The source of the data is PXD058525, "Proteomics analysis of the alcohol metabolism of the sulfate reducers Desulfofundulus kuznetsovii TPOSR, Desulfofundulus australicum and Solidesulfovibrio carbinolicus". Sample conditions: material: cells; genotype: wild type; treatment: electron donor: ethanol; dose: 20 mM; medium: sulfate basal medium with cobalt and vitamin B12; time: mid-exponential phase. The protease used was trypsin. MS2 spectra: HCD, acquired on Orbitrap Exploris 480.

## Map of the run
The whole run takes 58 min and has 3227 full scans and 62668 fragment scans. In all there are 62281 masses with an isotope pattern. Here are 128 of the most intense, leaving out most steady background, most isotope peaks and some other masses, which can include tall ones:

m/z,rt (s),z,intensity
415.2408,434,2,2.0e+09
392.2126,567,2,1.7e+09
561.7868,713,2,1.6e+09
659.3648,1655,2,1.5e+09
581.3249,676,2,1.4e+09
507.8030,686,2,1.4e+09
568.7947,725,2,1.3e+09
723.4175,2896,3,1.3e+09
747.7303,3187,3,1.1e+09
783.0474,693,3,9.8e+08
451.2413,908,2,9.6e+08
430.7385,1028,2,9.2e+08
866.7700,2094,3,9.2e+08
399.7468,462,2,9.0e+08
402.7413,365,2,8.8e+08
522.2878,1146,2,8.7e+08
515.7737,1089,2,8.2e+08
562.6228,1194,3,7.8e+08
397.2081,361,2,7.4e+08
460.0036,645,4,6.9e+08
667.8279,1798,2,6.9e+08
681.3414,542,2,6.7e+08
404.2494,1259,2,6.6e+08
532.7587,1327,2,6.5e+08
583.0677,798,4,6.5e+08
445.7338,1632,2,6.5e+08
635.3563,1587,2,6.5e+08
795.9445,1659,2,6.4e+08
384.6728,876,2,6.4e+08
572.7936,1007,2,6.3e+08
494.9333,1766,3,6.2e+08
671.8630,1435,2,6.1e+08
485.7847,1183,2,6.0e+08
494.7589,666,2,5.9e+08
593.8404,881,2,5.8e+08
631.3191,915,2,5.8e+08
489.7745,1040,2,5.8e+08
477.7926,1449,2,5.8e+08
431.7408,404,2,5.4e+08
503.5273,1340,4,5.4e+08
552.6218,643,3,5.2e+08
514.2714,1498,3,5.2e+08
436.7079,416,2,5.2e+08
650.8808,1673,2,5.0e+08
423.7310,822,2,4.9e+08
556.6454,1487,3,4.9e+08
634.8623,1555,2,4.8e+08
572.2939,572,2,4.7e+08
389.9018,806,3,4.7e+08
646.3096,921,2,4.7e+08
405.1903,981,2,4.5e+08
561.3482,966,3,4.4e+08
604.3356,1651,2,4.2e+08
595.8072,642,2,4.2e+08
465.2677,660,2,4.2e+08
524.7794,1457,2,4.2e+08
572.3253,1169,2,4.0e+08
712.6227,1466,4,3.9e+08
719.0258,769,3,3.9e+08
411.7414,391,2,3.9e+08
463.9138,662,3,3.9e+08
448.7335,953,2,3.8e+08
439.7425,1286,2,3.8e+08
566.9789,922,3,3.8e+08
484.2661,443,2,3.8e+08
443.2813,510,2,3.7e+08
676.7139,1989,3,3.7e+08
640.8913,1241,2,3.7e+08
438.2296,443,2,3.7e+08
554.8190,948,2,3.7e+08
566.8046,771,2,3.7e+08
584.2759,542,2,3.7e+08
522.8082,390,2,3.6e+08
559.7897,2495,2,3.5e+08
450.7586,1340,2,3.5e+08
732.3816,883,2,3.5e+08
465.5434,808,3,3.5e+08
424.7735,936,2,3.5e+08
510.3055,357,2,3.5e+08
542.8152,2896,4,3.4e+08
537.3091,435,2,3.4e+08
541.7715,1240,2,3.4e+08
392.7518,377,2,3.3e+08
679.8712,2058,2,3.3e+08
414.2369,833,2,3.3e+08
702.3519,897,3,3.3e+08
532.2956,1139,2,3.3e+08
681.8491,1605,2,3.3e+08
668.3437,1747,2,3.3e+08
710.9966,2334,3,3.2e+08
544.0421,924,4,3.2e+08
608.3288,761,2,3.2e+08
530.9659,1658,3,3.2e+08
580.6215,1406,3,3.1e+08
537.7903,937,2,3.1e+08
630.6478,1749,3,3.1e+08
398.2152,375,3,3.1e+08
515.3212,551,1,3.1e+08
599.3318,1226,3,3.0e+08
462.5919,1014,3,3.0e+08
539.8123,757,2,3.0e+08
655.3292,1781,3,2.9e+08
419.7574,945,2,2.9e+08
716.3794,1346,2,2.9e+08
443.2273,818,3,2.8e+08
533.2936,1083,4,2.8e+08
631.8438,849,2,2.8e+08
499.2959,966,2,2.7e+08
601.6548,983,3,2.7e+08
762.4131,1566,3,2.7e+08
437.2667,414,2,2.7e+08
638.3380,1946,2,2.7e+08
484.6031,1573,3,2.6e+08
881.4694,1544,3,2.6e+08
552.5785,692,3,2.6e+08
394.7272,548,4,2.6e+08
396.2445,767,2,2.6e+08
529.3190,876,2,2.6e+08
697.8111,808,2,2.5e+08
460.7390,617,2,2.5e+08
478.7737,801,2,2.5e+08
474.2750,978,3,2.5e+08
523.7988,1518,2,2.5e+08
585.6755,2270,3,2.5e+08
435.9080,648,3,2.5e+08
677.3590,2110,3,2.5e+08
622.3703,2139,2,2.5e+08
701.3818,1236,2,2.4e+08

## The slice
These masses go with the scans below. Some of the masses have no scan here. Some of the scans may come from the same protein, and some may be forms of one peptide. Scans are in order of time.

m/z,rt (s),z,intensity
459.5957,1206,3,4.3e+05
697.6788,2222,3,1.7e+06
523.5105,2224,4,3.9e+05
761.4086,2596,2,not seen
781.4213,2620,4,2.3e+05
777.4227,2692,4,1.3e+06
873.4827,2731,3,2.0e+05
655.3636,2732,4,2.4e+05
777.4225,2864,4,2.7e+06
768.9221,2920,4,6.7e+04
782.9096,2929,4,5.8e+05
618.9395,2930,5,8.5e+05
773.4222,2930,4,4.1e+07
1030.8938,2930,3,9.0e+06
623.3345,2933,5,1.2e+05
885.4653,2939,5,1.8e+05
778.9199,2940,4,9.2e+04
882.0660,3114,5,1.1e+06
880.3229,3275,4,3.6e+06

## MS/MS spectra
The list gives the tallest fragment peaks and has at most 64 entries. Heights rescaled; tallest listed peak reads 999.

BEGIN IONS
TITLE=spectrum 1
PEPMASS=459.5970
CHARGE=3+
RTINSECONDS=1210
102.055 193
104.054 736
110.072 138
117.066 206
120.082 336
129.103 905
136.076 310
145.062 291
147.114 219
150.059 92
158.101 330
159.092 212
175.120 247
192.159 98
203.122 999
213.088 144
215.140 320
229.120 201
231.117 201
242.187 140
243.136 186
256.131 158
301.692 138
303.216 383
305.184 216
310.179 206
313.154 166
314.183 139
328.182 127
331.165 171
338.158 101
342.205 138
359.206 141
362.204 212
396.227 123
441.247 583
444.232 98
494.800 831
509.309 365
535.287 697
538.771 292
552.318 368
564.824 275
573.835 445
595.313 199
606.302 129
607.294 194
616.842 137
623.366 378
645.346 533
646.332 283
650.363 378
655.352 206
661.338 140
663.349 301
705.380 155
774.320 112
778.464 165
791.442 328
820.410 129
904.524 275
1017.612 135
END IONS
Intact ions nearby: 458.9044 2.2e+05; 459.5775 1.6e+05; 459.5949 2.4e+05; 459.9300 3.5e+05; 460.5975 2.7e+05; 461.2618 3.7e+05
Interpreted peaks: 203.122 is a2+, 129.103 is y1-H2O+, 104.054 is imm M, 535.287 is y4+, 573.835 is y9++, 623.366 is y10++, 509.309 is y8++, 791.442 is y6+, 136.076 is imm Y, 663.349 is y5+, 564.824 is y9-H2O++, 904.524 is y7+, 147.114 is y1+, 310.179 is y2+, 231.117 is b2+, 102.055 is imm E, 342.205 is int. VEL, 1017.612 is y8+, 396.227 is y6++
Ranked matches:
* MVELLKQPQYK (firm, 99%)

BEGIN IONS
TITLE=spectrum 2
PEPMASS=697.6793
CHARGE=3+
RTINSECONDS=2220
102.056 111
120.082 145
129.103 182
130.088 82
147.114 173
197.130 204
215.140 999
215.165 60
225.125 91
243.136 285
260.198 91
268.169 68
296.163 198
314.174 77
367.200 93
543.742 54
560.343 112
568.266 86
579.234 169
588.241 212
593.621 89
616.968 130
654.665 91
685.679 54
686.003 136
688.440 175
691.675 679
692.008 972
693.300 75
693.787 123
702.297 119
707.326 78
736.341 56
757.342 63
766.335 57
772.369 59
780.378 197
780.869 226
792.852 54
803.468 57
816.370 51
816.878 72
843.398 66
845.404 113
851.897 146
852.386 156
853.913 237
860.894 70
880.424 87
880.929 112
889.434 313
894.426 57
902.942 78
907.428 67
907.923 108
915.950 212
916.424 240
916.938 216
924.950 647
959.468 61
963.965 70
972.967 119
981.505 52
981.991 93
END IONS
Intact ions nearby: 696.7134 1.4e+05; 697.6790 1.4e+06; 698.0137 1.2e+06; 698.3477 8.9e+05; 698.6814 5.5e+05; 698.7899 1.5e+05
Interpreted peaks: 215.140 is a2+, 692.008 is precursor-NH3+++, 691.675 is precursor-H2O+++, 924.950 is y17++, 889.434 is y16++, 243.136 is b2+, 916.424 is b17++, 853.913 is y15++, 915.950 is y17-H2O++, 296.163 is b3-H2O+, 780.378 is y14++, 129.103 is y1-H2O+, 688.440 is y6+, 147.114 is y1+, 852.386 is b16++, 120.082 is imm F, 616.968 is y17+++, 972.967 is b18++, 845.404 is y15-NH3++, 560.343 is y5+, 880.929 is y16-H2O++ isotope, 102.056 is a1+, 367.200 is b4-H2O+, 225.125 is b2-H2O+, 260.198 is y2+, 654.665 is y18+++, 880.424 is y16-H2O++, 130.088 is y1-NH3+, 314.174 is b3+, 963.965 is b18-H2O++, 757.342 is b14-H2O++, 803.468 is y7+, 736.341 is y13-NH3++, 792.852 is b15-H2O++
Ranked matches:
* ELAAFAQFGSDLDKATQLK plus a calcium ion in place of two protons (+37.947 Da), site not determined (good, 90%)

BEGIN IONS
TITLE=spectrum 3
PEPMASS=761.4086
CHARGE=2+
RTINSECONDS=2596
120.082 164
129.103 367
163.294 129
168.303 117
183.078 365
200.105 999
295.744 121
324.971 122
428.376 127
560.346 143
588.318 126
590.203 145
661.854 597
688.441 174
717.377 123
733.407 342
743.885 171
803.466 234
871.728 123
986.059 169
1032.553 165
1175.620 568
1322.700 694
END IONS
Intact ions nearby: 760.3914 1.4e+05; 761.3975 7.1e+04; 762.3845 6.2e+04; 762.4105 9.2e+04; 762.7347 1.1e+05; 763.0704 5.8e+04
Compared with scan 2, the neutral mass is about 569.21 Da lighter. The peaks in common include that scan's y5+, y6+ and y7+.
Interpreted peaks: 200.105 is b2+, 1322.700 is y12+, 661.854 is y12++, 1175.620 is y11+, 129.103 is y1-H2O+, 183.078 is b2-NH3+, 803.466 is y7+, 688.441 is y6+, 120.082 is imm F, 560.346 is y5+, 588.318 is y11++, 717.377 is y13-NH3++
Ranked matches:
* AQFGSDLDKATQLK (good, 90%)

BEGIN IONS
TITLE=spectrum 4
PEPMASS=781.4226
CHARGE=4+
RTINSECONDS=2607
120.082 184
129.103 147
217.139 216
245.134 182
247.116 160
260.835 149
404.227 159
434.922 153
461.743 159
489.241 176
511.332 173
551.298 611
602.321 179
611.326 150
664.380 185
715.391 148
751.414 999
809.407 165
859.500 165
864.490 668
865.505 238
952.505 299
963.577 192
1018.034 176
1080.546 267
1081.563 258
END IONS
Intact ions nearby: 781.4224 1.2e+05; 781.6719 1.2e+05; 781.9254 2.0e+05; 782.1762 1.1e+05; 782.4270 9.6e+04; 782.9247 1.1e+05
Interpreted peaks: 751.414 is y7+, 864.490 is y8+, 551.298 is y5+, 1080.546 is b18++, 963.577 is y9+, 664.380 is y6+, 120.082 is imm F, 602.321 is b5+, 489.241 is b4+, 247.116 is b2+, 404.227 is y4+, 611.326 is b15+++
Ranked matches:
* M(ox)VELLKQPQYKPM(ox)NVAEQVISLFAGTR (good, 90%)

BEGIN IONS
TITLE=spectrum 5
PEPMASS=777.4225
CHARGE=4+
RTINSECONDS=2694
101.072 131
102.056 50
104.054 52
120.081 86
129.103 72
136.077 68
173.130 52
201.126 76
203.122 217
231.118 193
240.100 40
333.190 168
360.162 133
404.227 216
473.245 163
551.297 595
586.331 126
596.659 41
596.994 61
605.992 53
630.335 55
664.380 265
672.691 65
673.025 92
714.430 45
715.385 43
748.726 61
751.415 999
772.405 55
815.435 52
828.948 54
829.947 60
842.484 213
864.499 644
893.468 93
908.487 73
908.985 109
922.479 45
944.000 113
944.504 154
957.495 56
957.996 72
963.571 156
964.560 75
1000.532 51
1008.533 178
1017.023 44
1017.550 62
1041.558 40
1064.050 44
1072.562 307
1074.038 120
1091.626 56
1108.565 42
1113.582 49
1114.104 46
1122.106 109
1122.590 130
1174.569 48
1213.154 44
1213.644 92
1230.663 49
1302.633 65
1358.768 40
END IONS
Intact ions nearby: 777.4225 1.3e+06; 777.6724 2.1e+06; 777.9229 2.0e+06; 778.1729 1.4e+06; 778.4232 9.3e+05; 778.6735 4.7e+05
Relative to scan 4, the neutral mass is about 16.00 Da lighter. Shared peaks include that scan's y4+, y5+, y6+, y7+, y8+ and y9+. Moved by the same mass, divided by the ion's charge: that scan's b2+ to 231.118, b4+ to 473.245, b5+ to 586.331, b15+++ to 605.992, b18++ to 1072.562.
Interpreted peaks: 751.415 is y7+, 864.499 is y8+, 551.297 is y5+, 1072.562 is b18++, 664.380 is y6+, 203.122 is a2+, 404.227 is y4+, 842.484 is b7+, 231.118 is b2+, 1008.533 is b17++, 333.190 is y3+, 473.245 is b4+, 963.571 is y9+, 944.504 is b25+++, 360.162 is b3+, 101.072 is imm Q, 586.331 is b5+, 944.000 is b16++, 908.985 is b15++ isotope, 673.025 is b17+++ isotope, 1213.644 is b10-NH3+, 120.081 is imm F, 201.126 is int. IS, 908.487 is b15++, 136.077 is imm Y, 672.691 is b17+++, 1091.626 is y10+, 605.992 is b15+++, 173.130 is int. IS-CO, 104.054 is imm M, 102.056 is imm E, 1230.663 is b10+, 1113.582 is b19-NH3++, 714.430 is b6+, 1213.154 is b21-H2O++, 1064.050 is b18-NH3++, 1358.768 is b11+
Ranked matches:
* MVELLKQPQYKPM(ox)NVAEQVISLFAGTR (firm, 99%)

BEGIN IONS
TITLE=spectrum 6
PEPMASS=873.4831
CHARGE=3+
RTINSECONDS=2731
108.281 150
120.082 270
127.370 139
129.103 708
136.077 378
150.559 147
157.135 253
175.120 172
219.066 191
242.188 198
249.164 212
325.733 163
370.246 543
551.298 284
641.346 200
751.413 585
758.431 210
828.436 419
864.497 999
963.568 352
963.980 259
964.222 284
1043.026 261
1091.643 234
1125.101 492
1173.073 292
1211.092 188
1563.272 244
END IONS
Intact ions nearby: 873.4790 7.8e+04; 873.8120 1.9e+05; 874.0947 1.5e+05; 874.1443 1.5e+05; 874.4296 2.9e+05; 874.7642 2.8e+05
Compared with scan 5, this peptide measures about 488.23 Da lighter. The peaks in common include scan 5's y5+, y7+, y8+ and y9+. Moved by the same mass, divided by the ion's charge: scan 5's b18++ to 828.436 (b14++ here).
Interpreted peaks: 864.497 is y8+, 751.413 is y7+, 370.246 is b3+, 1125.101 is y20++, 828.436 is b14++, 136.077 is imm Y, 963.568 is y9+, 551.298 is y5+, 120.082 is imm F, 758.431 is b6+, 242.188 is b2+, 175.120 is y1+
Ranked matches:
* LKQPQYKPMNVAEQVISLFAGTR (good, 90%)

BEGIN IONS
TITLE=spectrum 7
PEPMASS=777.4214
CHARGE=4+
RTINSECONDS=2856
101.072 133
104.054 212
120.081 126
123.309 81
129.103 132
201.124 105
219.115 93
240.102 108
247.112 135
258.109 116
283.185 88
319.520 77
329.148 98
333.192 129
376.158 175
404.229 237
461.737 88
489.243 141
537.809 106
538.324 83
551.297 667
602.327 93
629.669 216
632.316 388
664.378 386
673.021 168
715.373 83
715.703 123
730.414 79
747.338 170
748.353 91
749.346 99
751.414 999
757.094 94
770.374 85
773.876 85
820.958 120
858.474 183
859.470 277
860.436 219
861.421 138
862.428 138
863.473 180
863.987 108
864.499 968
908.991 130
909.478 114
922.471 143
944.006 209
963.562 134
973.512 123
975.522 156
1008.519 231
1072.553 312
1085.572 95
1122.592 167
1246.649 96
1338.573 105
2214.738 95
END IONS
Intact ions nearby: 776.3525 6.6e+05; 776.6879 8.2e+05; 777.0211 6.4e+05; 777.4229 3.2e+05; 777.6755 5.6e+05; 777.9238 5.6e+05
The same precursor as scan 5, but 3 min later. A modification may sit on another residue here, which would move the fragments between the two sites. Shared peaks include that scan's b18++, y3+, y4+, y5+, y6+, y7+, y8+ and y9+.
Interpreted peaks: 751.414 is y7+, 864.499 is y8+, 551.297 is y5+, 664.378 is y6+, 1072.553 is b18++, 404.229 is y4+, 1008.519 is b17++, 629.669 is b16+++, 104.054 is imm M, 944.006 is b16++, 858.474 is b7+, 376.158 is b3+, 489.243 is b4+, 247.112 is b2+, 963.562 is y9+, 101.072 is imm Q, 333.192 is y3+, 120.081 is imm F, 715.703 is b18+++ isotope, 258.109 is int. EQ, 537.809 is y10-NH3++, 201.124 is int. IS, 329.148 is int. AEQ, 1246.649 is b10+, 219.115 is a2+, 602.327 is b5+, 538.324 is b5-CH4SO+, 715.373 is b18+++, 730.414 is b6+
Ranked matches:
* M(ox)VELLKQPQYKPMNVAEQVISLFAGTR (firm, 99%)

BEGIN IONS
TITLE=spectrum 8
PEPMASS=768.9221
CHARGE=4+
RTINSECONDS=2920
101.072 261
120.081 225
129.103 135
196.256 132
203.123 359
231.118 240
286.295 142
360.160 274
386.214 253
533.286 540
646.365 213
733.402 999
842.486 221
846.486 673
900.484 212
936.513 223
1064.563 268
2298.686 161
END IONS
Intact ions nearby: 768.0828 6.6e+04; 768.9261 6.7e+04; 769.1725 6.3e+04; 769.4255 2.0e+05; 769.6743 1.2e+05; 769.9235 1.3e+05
Interpreted peaks: 733.402 is y7+, 846.486 is y8+, 533.286 is y5+, 203.123 is a2+, 360.160 is b3+, 1064.563 is b18++, 101.072 is imm Q, 386.214 is y4+, 231.118 is b2+, 120.081 is imm F, 842.486 is b7+, 646.365 is y6+, 900.484 is b15++
Ranked matches:
* MVELLKQPQYKPMNVAEQVISLFAGT(-h2o)R (speculative, 35%)

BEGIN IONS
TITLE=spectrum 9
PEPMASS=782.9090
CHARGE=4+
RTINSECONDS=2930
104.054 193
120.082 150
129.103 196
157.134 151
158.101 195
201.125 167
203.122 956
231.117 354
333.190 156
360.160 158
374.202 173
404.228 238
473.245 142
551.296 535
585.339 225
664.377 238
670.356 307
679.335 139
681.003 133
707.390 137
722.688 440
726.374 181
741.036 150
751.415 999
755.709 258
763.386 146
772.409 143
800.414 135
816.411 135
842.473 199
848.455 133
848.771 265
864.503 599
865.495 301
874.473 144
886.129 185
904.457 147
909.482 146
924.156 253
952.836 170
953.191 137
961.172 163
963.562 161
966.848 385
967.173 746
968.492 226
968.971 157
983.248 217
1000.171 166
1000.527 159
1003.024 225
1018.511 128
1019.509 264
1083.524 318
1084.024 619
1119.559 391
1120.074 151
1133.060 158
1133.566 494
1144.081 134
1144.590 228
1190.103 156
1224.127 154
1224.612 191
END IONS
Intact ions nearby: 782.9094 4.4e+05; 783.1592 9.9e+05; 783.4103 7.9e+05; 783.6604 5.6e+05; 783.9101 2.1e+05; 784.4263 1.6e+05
Interpreted peaks: 751.415 is y7+, 203.122 is a2+, 1084.024 is b18++ isotope, 864.503 is y8+, 551.296 is y5+, 722.688 is b18+++, 966.848 is y25+++, 231.117 is b2+, 1083.524 is b18++, 1019.509 is b17++, 755.709 is b19+++, 404.228 is y4+, 664.377 is y6+, 1144.590 is y20++ isotope, 842.473 is b7+, 104.054 is imm M, 1224.612 is b21-NH3++, 886.129 is y23+++, 201.125 is int. IS, 963.562 is y9+, 360.160 is b3+, 1133.060 is b19++, 333.190 is y3+, 1224.127 is b21-H2O++, 120.082 is imm F, 763.386 is y14-NH3++, 473.245 is b4+, 1144.081 is y20++
Ranked matches:
* MVELLKQPQYKPMNVAEQVISLFAGTR, carrying a calcium ion in place of two protons (+37.947 Da) at an undetermined site (tentative, 40%)

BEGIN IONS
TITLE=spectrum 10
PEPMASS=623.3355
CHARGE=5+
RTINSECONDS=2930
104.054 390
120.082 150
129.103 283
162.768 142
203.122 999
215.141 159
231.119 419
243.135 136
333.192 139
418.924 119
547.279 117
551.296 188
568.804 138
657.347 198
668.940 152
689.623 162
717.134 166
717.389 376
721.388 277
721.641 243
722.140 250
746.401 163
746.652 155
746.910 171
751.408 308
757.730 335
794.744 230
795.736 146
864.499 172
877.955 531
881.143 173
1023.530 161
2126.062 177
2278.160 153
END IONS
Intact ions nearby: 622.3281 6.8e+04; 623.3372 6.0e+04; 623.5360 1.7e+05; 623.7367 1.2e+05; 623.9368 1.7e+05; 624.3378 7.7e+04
Interpreted peaks: 203.122 is a2+, 877.955 is y16++, 231.119 is b2+, 104.054 is imm M, 757.730 is y20+++, 751.408 is y7+, 657.347 is y12++, 551.296 is y5+, 864.499 is y8+, 1023.530 is y18++, 215.141 is int. EL-CO, 120.082 is imm F, 333.192 is y3+, 243.135 is int. EL
Ranked matches:
* MVELLKQPQYKPMNVAEQVISLFAGTR, carrying a sodium ion in place of a proton (+21.982 Da) at an undetermined site (tentative, 40%)

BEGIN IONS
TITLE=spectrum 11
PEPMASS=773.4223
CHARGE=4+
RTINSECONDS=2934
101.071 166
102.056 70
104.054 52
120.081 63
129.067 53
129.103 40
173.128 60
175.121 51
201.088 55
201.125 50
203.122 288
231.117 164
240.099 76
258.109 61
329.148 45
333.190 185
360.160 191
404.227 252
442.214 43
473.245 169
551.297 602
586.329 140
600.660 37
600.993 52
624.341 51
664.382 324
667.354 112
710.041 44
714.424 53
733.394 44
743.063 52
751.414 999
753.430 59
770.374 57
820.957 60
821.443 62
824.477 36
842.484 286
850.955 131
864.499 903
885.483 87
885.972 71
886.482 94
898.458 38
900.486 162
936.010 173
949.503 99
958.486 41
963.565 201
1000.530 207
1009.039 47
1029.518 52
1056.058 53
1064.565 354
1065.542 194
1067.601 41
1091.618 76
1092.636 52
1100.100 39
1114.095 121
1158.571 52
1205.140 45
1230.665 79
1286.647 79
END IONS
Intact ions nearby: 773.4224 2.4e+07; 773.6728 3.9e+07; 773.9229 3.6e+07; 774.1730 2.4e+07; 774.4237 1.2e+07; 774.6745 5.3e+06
Against scan 7, this peptide measures about 16.00 Da lighter. Shared peaks include scan 7's y3+, y4+, y5+, y6+, y7+, y8+ and y9+. Shifted by that mass: that scan's b2+ to 231.117, b3+ to 360.160, b4+ to 473.245, b5+ to 586.329, b6+ to 714.424.
Interpreted peaks: 751.414 is y7+, 864.499 is y8+, 551.297 is y5+, 1064.565 is b18++, 664.382 is y6+, 203.122 is a2+, 842.484 is b7+, 404.227 is y4+, 1000.530 is b17++, 963.565 is y9+, 360.160 is b3+, 333.190 is y3+, 936.010 is b16++, 473.245 is b4+, 101.071 is imm Q, 231.117 is b2+, 900.486 is b15++, 586.329 is b5+, 850.955 is b14++, 1114.095 is b19++, 667.354 is b17+++, 1230.665 is b10+, 1091.618 is y10+, 240.099 is int. EQ-H2O, 102.056 is imm E, 120.081 is imm F, 258.109 is int. EQ, 173.128 is int. IS-CO, 201.088 is int. AE, 714.424 is b6+, 129.067 is int. AG, 104.054 is imm M, 600.993 is b15+++ isotope, 743.063 is b19+++, 175.121 is y1+, 624.341 is b16+++, 201.125 is int. IS, 1205.140 is b21-H2O++, 329.148 is int. AEQ, 710.041 is b18+++, 442.214 is int. PMNV, 1067.601 is b9+, 600.660 is b15+++, 824.477 is b7-H2O+
Ranked matches:
* MVELLKQPQYKPMNVAEQVISLFAGTR (firm, 99%)

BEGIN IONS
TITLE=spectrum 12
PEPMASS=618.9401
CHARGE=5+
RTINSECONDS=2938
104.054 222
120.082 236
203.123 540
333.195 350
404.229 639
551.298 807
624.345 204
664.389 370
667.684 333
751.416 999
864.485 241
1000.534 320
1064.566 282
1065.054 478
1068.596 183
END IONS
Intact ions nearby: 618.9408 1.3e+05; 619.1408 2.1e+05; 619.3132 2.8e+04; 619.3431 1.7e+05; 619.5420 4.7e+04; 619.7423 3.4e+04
Same neutral mass as scan 11, at another charge and at about the same time. Recurring here: that scan's b17++, b18++, y3+, y4+, y5+, y6+, y7+ and y8+.
Interpreted peaks: 751.416 is y7+, 551.298 is y5+, 404.229 is y4+, 203.123 is a2+, 664.389 is y6+, 333.195 is y3+, 1000.534 is b17++, 1064.566 is b18++, 864.485 is y8+, 120.082 is imm F, 104.054 is imm M, 624.345 is b16+++
Ranked matches:
* MVELLKQPQYKPMNVAEQVISLFAGTR (good, 90%)

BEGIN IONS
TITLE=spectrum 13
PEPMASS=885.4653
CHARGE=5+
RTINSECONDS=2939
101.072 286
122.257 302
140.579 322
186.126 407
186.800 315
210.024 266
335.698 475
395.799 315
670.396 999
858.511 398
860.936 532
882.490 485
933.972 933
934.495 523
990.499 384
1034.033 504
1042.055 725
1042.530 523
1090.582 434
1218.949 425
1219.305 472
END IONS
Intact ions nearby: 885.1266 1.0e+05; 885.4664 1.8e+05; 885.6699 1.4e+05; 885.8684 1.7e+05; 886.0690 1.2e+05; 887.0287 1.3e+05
Interpreted peaks: 670.396 is y6+, 933.972 is y17++, 1034.033 is y19++, 335.698 is y6++, 1090.582 is y20++, 990.499 is y18++, 101.072 is imm Q
Ranked matches:
* MVELLKQPQYKPM(ox)NVAEQVISLFAGTRGFMDDVPVEAVR at M+1 (speculative, 30%)
* M(ox)VELLKQPQYKPMNVAEQVISLFAGTRGFMDDVPVEAVR at M+1 (speculative, 20%)
Localization is not certain.

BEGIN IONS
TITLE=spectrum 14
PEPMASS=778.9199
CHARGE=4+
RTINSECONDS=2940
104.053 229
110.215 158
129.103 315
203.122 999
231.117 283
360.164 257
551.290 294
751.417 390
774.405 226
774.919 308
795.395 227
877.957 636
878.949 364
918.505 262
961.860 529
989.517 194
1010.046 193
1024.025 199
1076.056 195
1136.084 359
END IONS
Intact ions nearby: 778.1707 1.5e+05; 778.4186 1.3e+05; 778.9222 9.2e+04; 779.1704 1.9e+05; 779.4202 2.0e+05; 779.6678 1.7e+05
Interpreted peaks: 203.122 is a2+, 877.957 is y16++, 751.417 is y7+, 1136.084 is y20++, 551.290 is y5+, 231.117 is b2+, 918.505 is y24+++, 360.164 is b3+, 104.053 is imm M, 774.405 is precursor-H2O++++
Ranked matches:
* MVELLKQPQYKPMNVAEQVISLFAGTR plus a sodium ion in place of a proton (+21.982 Da), site not determined (tentative, 40%)

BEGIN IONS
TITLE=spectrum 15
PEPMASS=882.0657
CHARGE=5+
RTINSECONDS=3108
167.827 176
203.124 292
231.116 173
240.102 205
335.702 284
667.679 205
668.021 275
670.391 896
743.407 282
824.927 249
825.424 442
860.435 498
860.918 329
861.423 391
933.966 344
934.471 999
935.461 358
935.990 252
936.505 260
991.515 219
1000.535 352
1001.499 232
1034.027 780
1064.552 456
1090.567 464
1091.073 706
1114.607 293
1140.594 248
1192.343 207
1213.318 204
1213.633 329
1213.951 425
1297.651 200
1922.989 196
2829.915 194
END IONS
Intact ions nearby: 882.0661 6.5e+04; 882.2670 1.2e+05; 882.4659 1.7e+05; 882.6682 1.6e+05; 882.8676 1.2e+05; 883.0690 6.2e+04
Compared with scan 11, this peptide measures about 1315.63 Da heavier. The peaks in common include scan 11's b2+, b16++, b17++ and b18++.
Interpreted peaks: 670.391 is y6+, 1034.027 is y19++, 1091.073 is y20++ isotope, 860.435 is y16++, 1090.567 is y20++, 1064.552 is b18++, 1000.535 is b17++, 933.966 is y17++, 1213.633 is b10-NH3+, 203.124 is a2+, 335.702 is y6++, 935.990 is b16++, 991.515 is b17-H2O++, 231.116 is b2+
Ranked matches:
* MVELLKQPQYKPMNVAEQVISLFAGTRGFMDDVPVEAVR (tentative, 60%)

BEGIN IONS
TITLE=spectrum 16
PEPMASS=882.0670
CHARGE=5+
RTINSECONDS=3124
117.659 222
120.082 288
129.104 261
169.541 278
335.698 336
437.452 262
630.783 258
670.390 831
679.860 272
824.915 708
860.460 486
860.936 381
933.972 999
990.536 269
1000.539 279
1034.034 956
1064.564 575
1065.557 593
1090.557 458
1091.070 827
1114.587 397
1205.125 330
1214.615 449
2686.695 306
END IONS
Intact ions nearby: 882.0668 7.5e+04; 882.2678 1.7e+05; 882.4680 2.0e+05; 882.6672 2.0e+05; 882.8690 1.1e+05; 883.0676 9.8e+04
Interpreted peaks: 933.972 is y17++, 1034.034 is y19++, 670.390 is y6+, 824.915 is y15++, 1064.564 is b18++, 1090.557 is y20++, 335.698 is y6++, 1205.125 is b21-H2O++, 120.082 is imm F, 1000.539 is b17++
Ranked matches:
* MVELLKQPQYKPMNVAEQVISLFAGTRGFMDDVPVEAVR (tentative, 60%)

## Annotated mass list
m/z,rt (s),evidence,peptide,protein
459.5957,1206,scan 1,MVELLKQPQYK,atpA
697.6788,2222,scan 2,ELAAFAQFGSDLDKATQLK with a calcium ion in place of two protons (+37.947 Da) (unlocalised),atpA
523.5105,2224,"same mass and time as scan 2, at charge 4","ELAAFAQFGSDLDKATQLK and a calcium ion in place of two protons (+37.947 Da), position not fixed by the fragments",atpA
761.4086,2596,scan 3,AQFGSDLDKATQLK,atpA
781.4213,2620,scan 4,M(ox)VELLKQPQYKPM(ox)NVAEQVISLFAGTR,atpA
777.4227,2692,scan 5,MVELLKQPQYKPM(ox)NVAEQVISLFAGTR,atpA
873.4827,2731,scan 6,LKQPQYKPMNVAEQVISLFAGTR,atpA
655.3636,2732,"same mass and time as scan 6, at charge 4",LKQPQYKPMNVAEQVISLFAGTR,atpA
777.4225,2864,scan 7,M(ox)VELLKQPQYKPMNVAEQVISLFAGTR,atpA
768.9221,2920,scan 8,MVELLKQPQYKPMNVAEQVISLFAGT(-h2o)R (only a guess),"atpA, if the peptide is right"
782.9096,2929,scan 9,"MVELLKQPQYKPMNVAEQVISLFAGTR and a calcium ion in place of two protons (+37.947 Da), position not fixed by the fragments (only a guess)","atpA, if the peptide is right"
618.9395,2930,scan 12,MVELLKQPQYKPMNVAEQVISLFAGTR,atpA
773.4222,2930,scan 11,MVELLKQPQYKPMNVAEQVISLFAGTR,atpA
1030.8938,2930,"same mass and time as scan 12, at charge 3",MVELLKQPQYKPMNVAEQVISLFAGTR,atpA
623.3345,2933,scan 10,MVELLKQPQYKPMNVAEQVISLFAGTR with a sodium ion in place of a proton (+21.982 Da); the site is not settled (only a guess),"atpA, if the peptide is right"
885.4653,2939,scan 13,MVELLKQPQYKPM(ox)NVAEQVISLFAGTRGFMDDVPVEAVR at M+1 (only a guess),"atpA, if the peptide is right"
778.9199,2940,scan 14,"MVELLKQPQYKPMNVAEQVISLFAGTR plus a sodium ion in place of a proton (+21.982 Da), site not determined (only a guess)","atpA, if the peptide is right"
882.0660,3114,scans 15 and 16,MVELLKQPQYKPMNVAEQVISLFAGTRGFMDDVPVEAVR (uncertain),"atpA, if the peptide is right"
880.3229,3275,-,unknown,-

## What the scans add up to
- Scans 1, 2, 3, 4, 5, 6, 7, 11 and 12: 5 peptides of ATP synthase subunit alpha (atpA, A0A4P6HP40, Solidesulfovibrio carbinolicus). These scans cover residues 391-409 and 416-442 of its 502 residues. Scans 8, 9, 10, 13, 14, 15 and 16 may belong here too.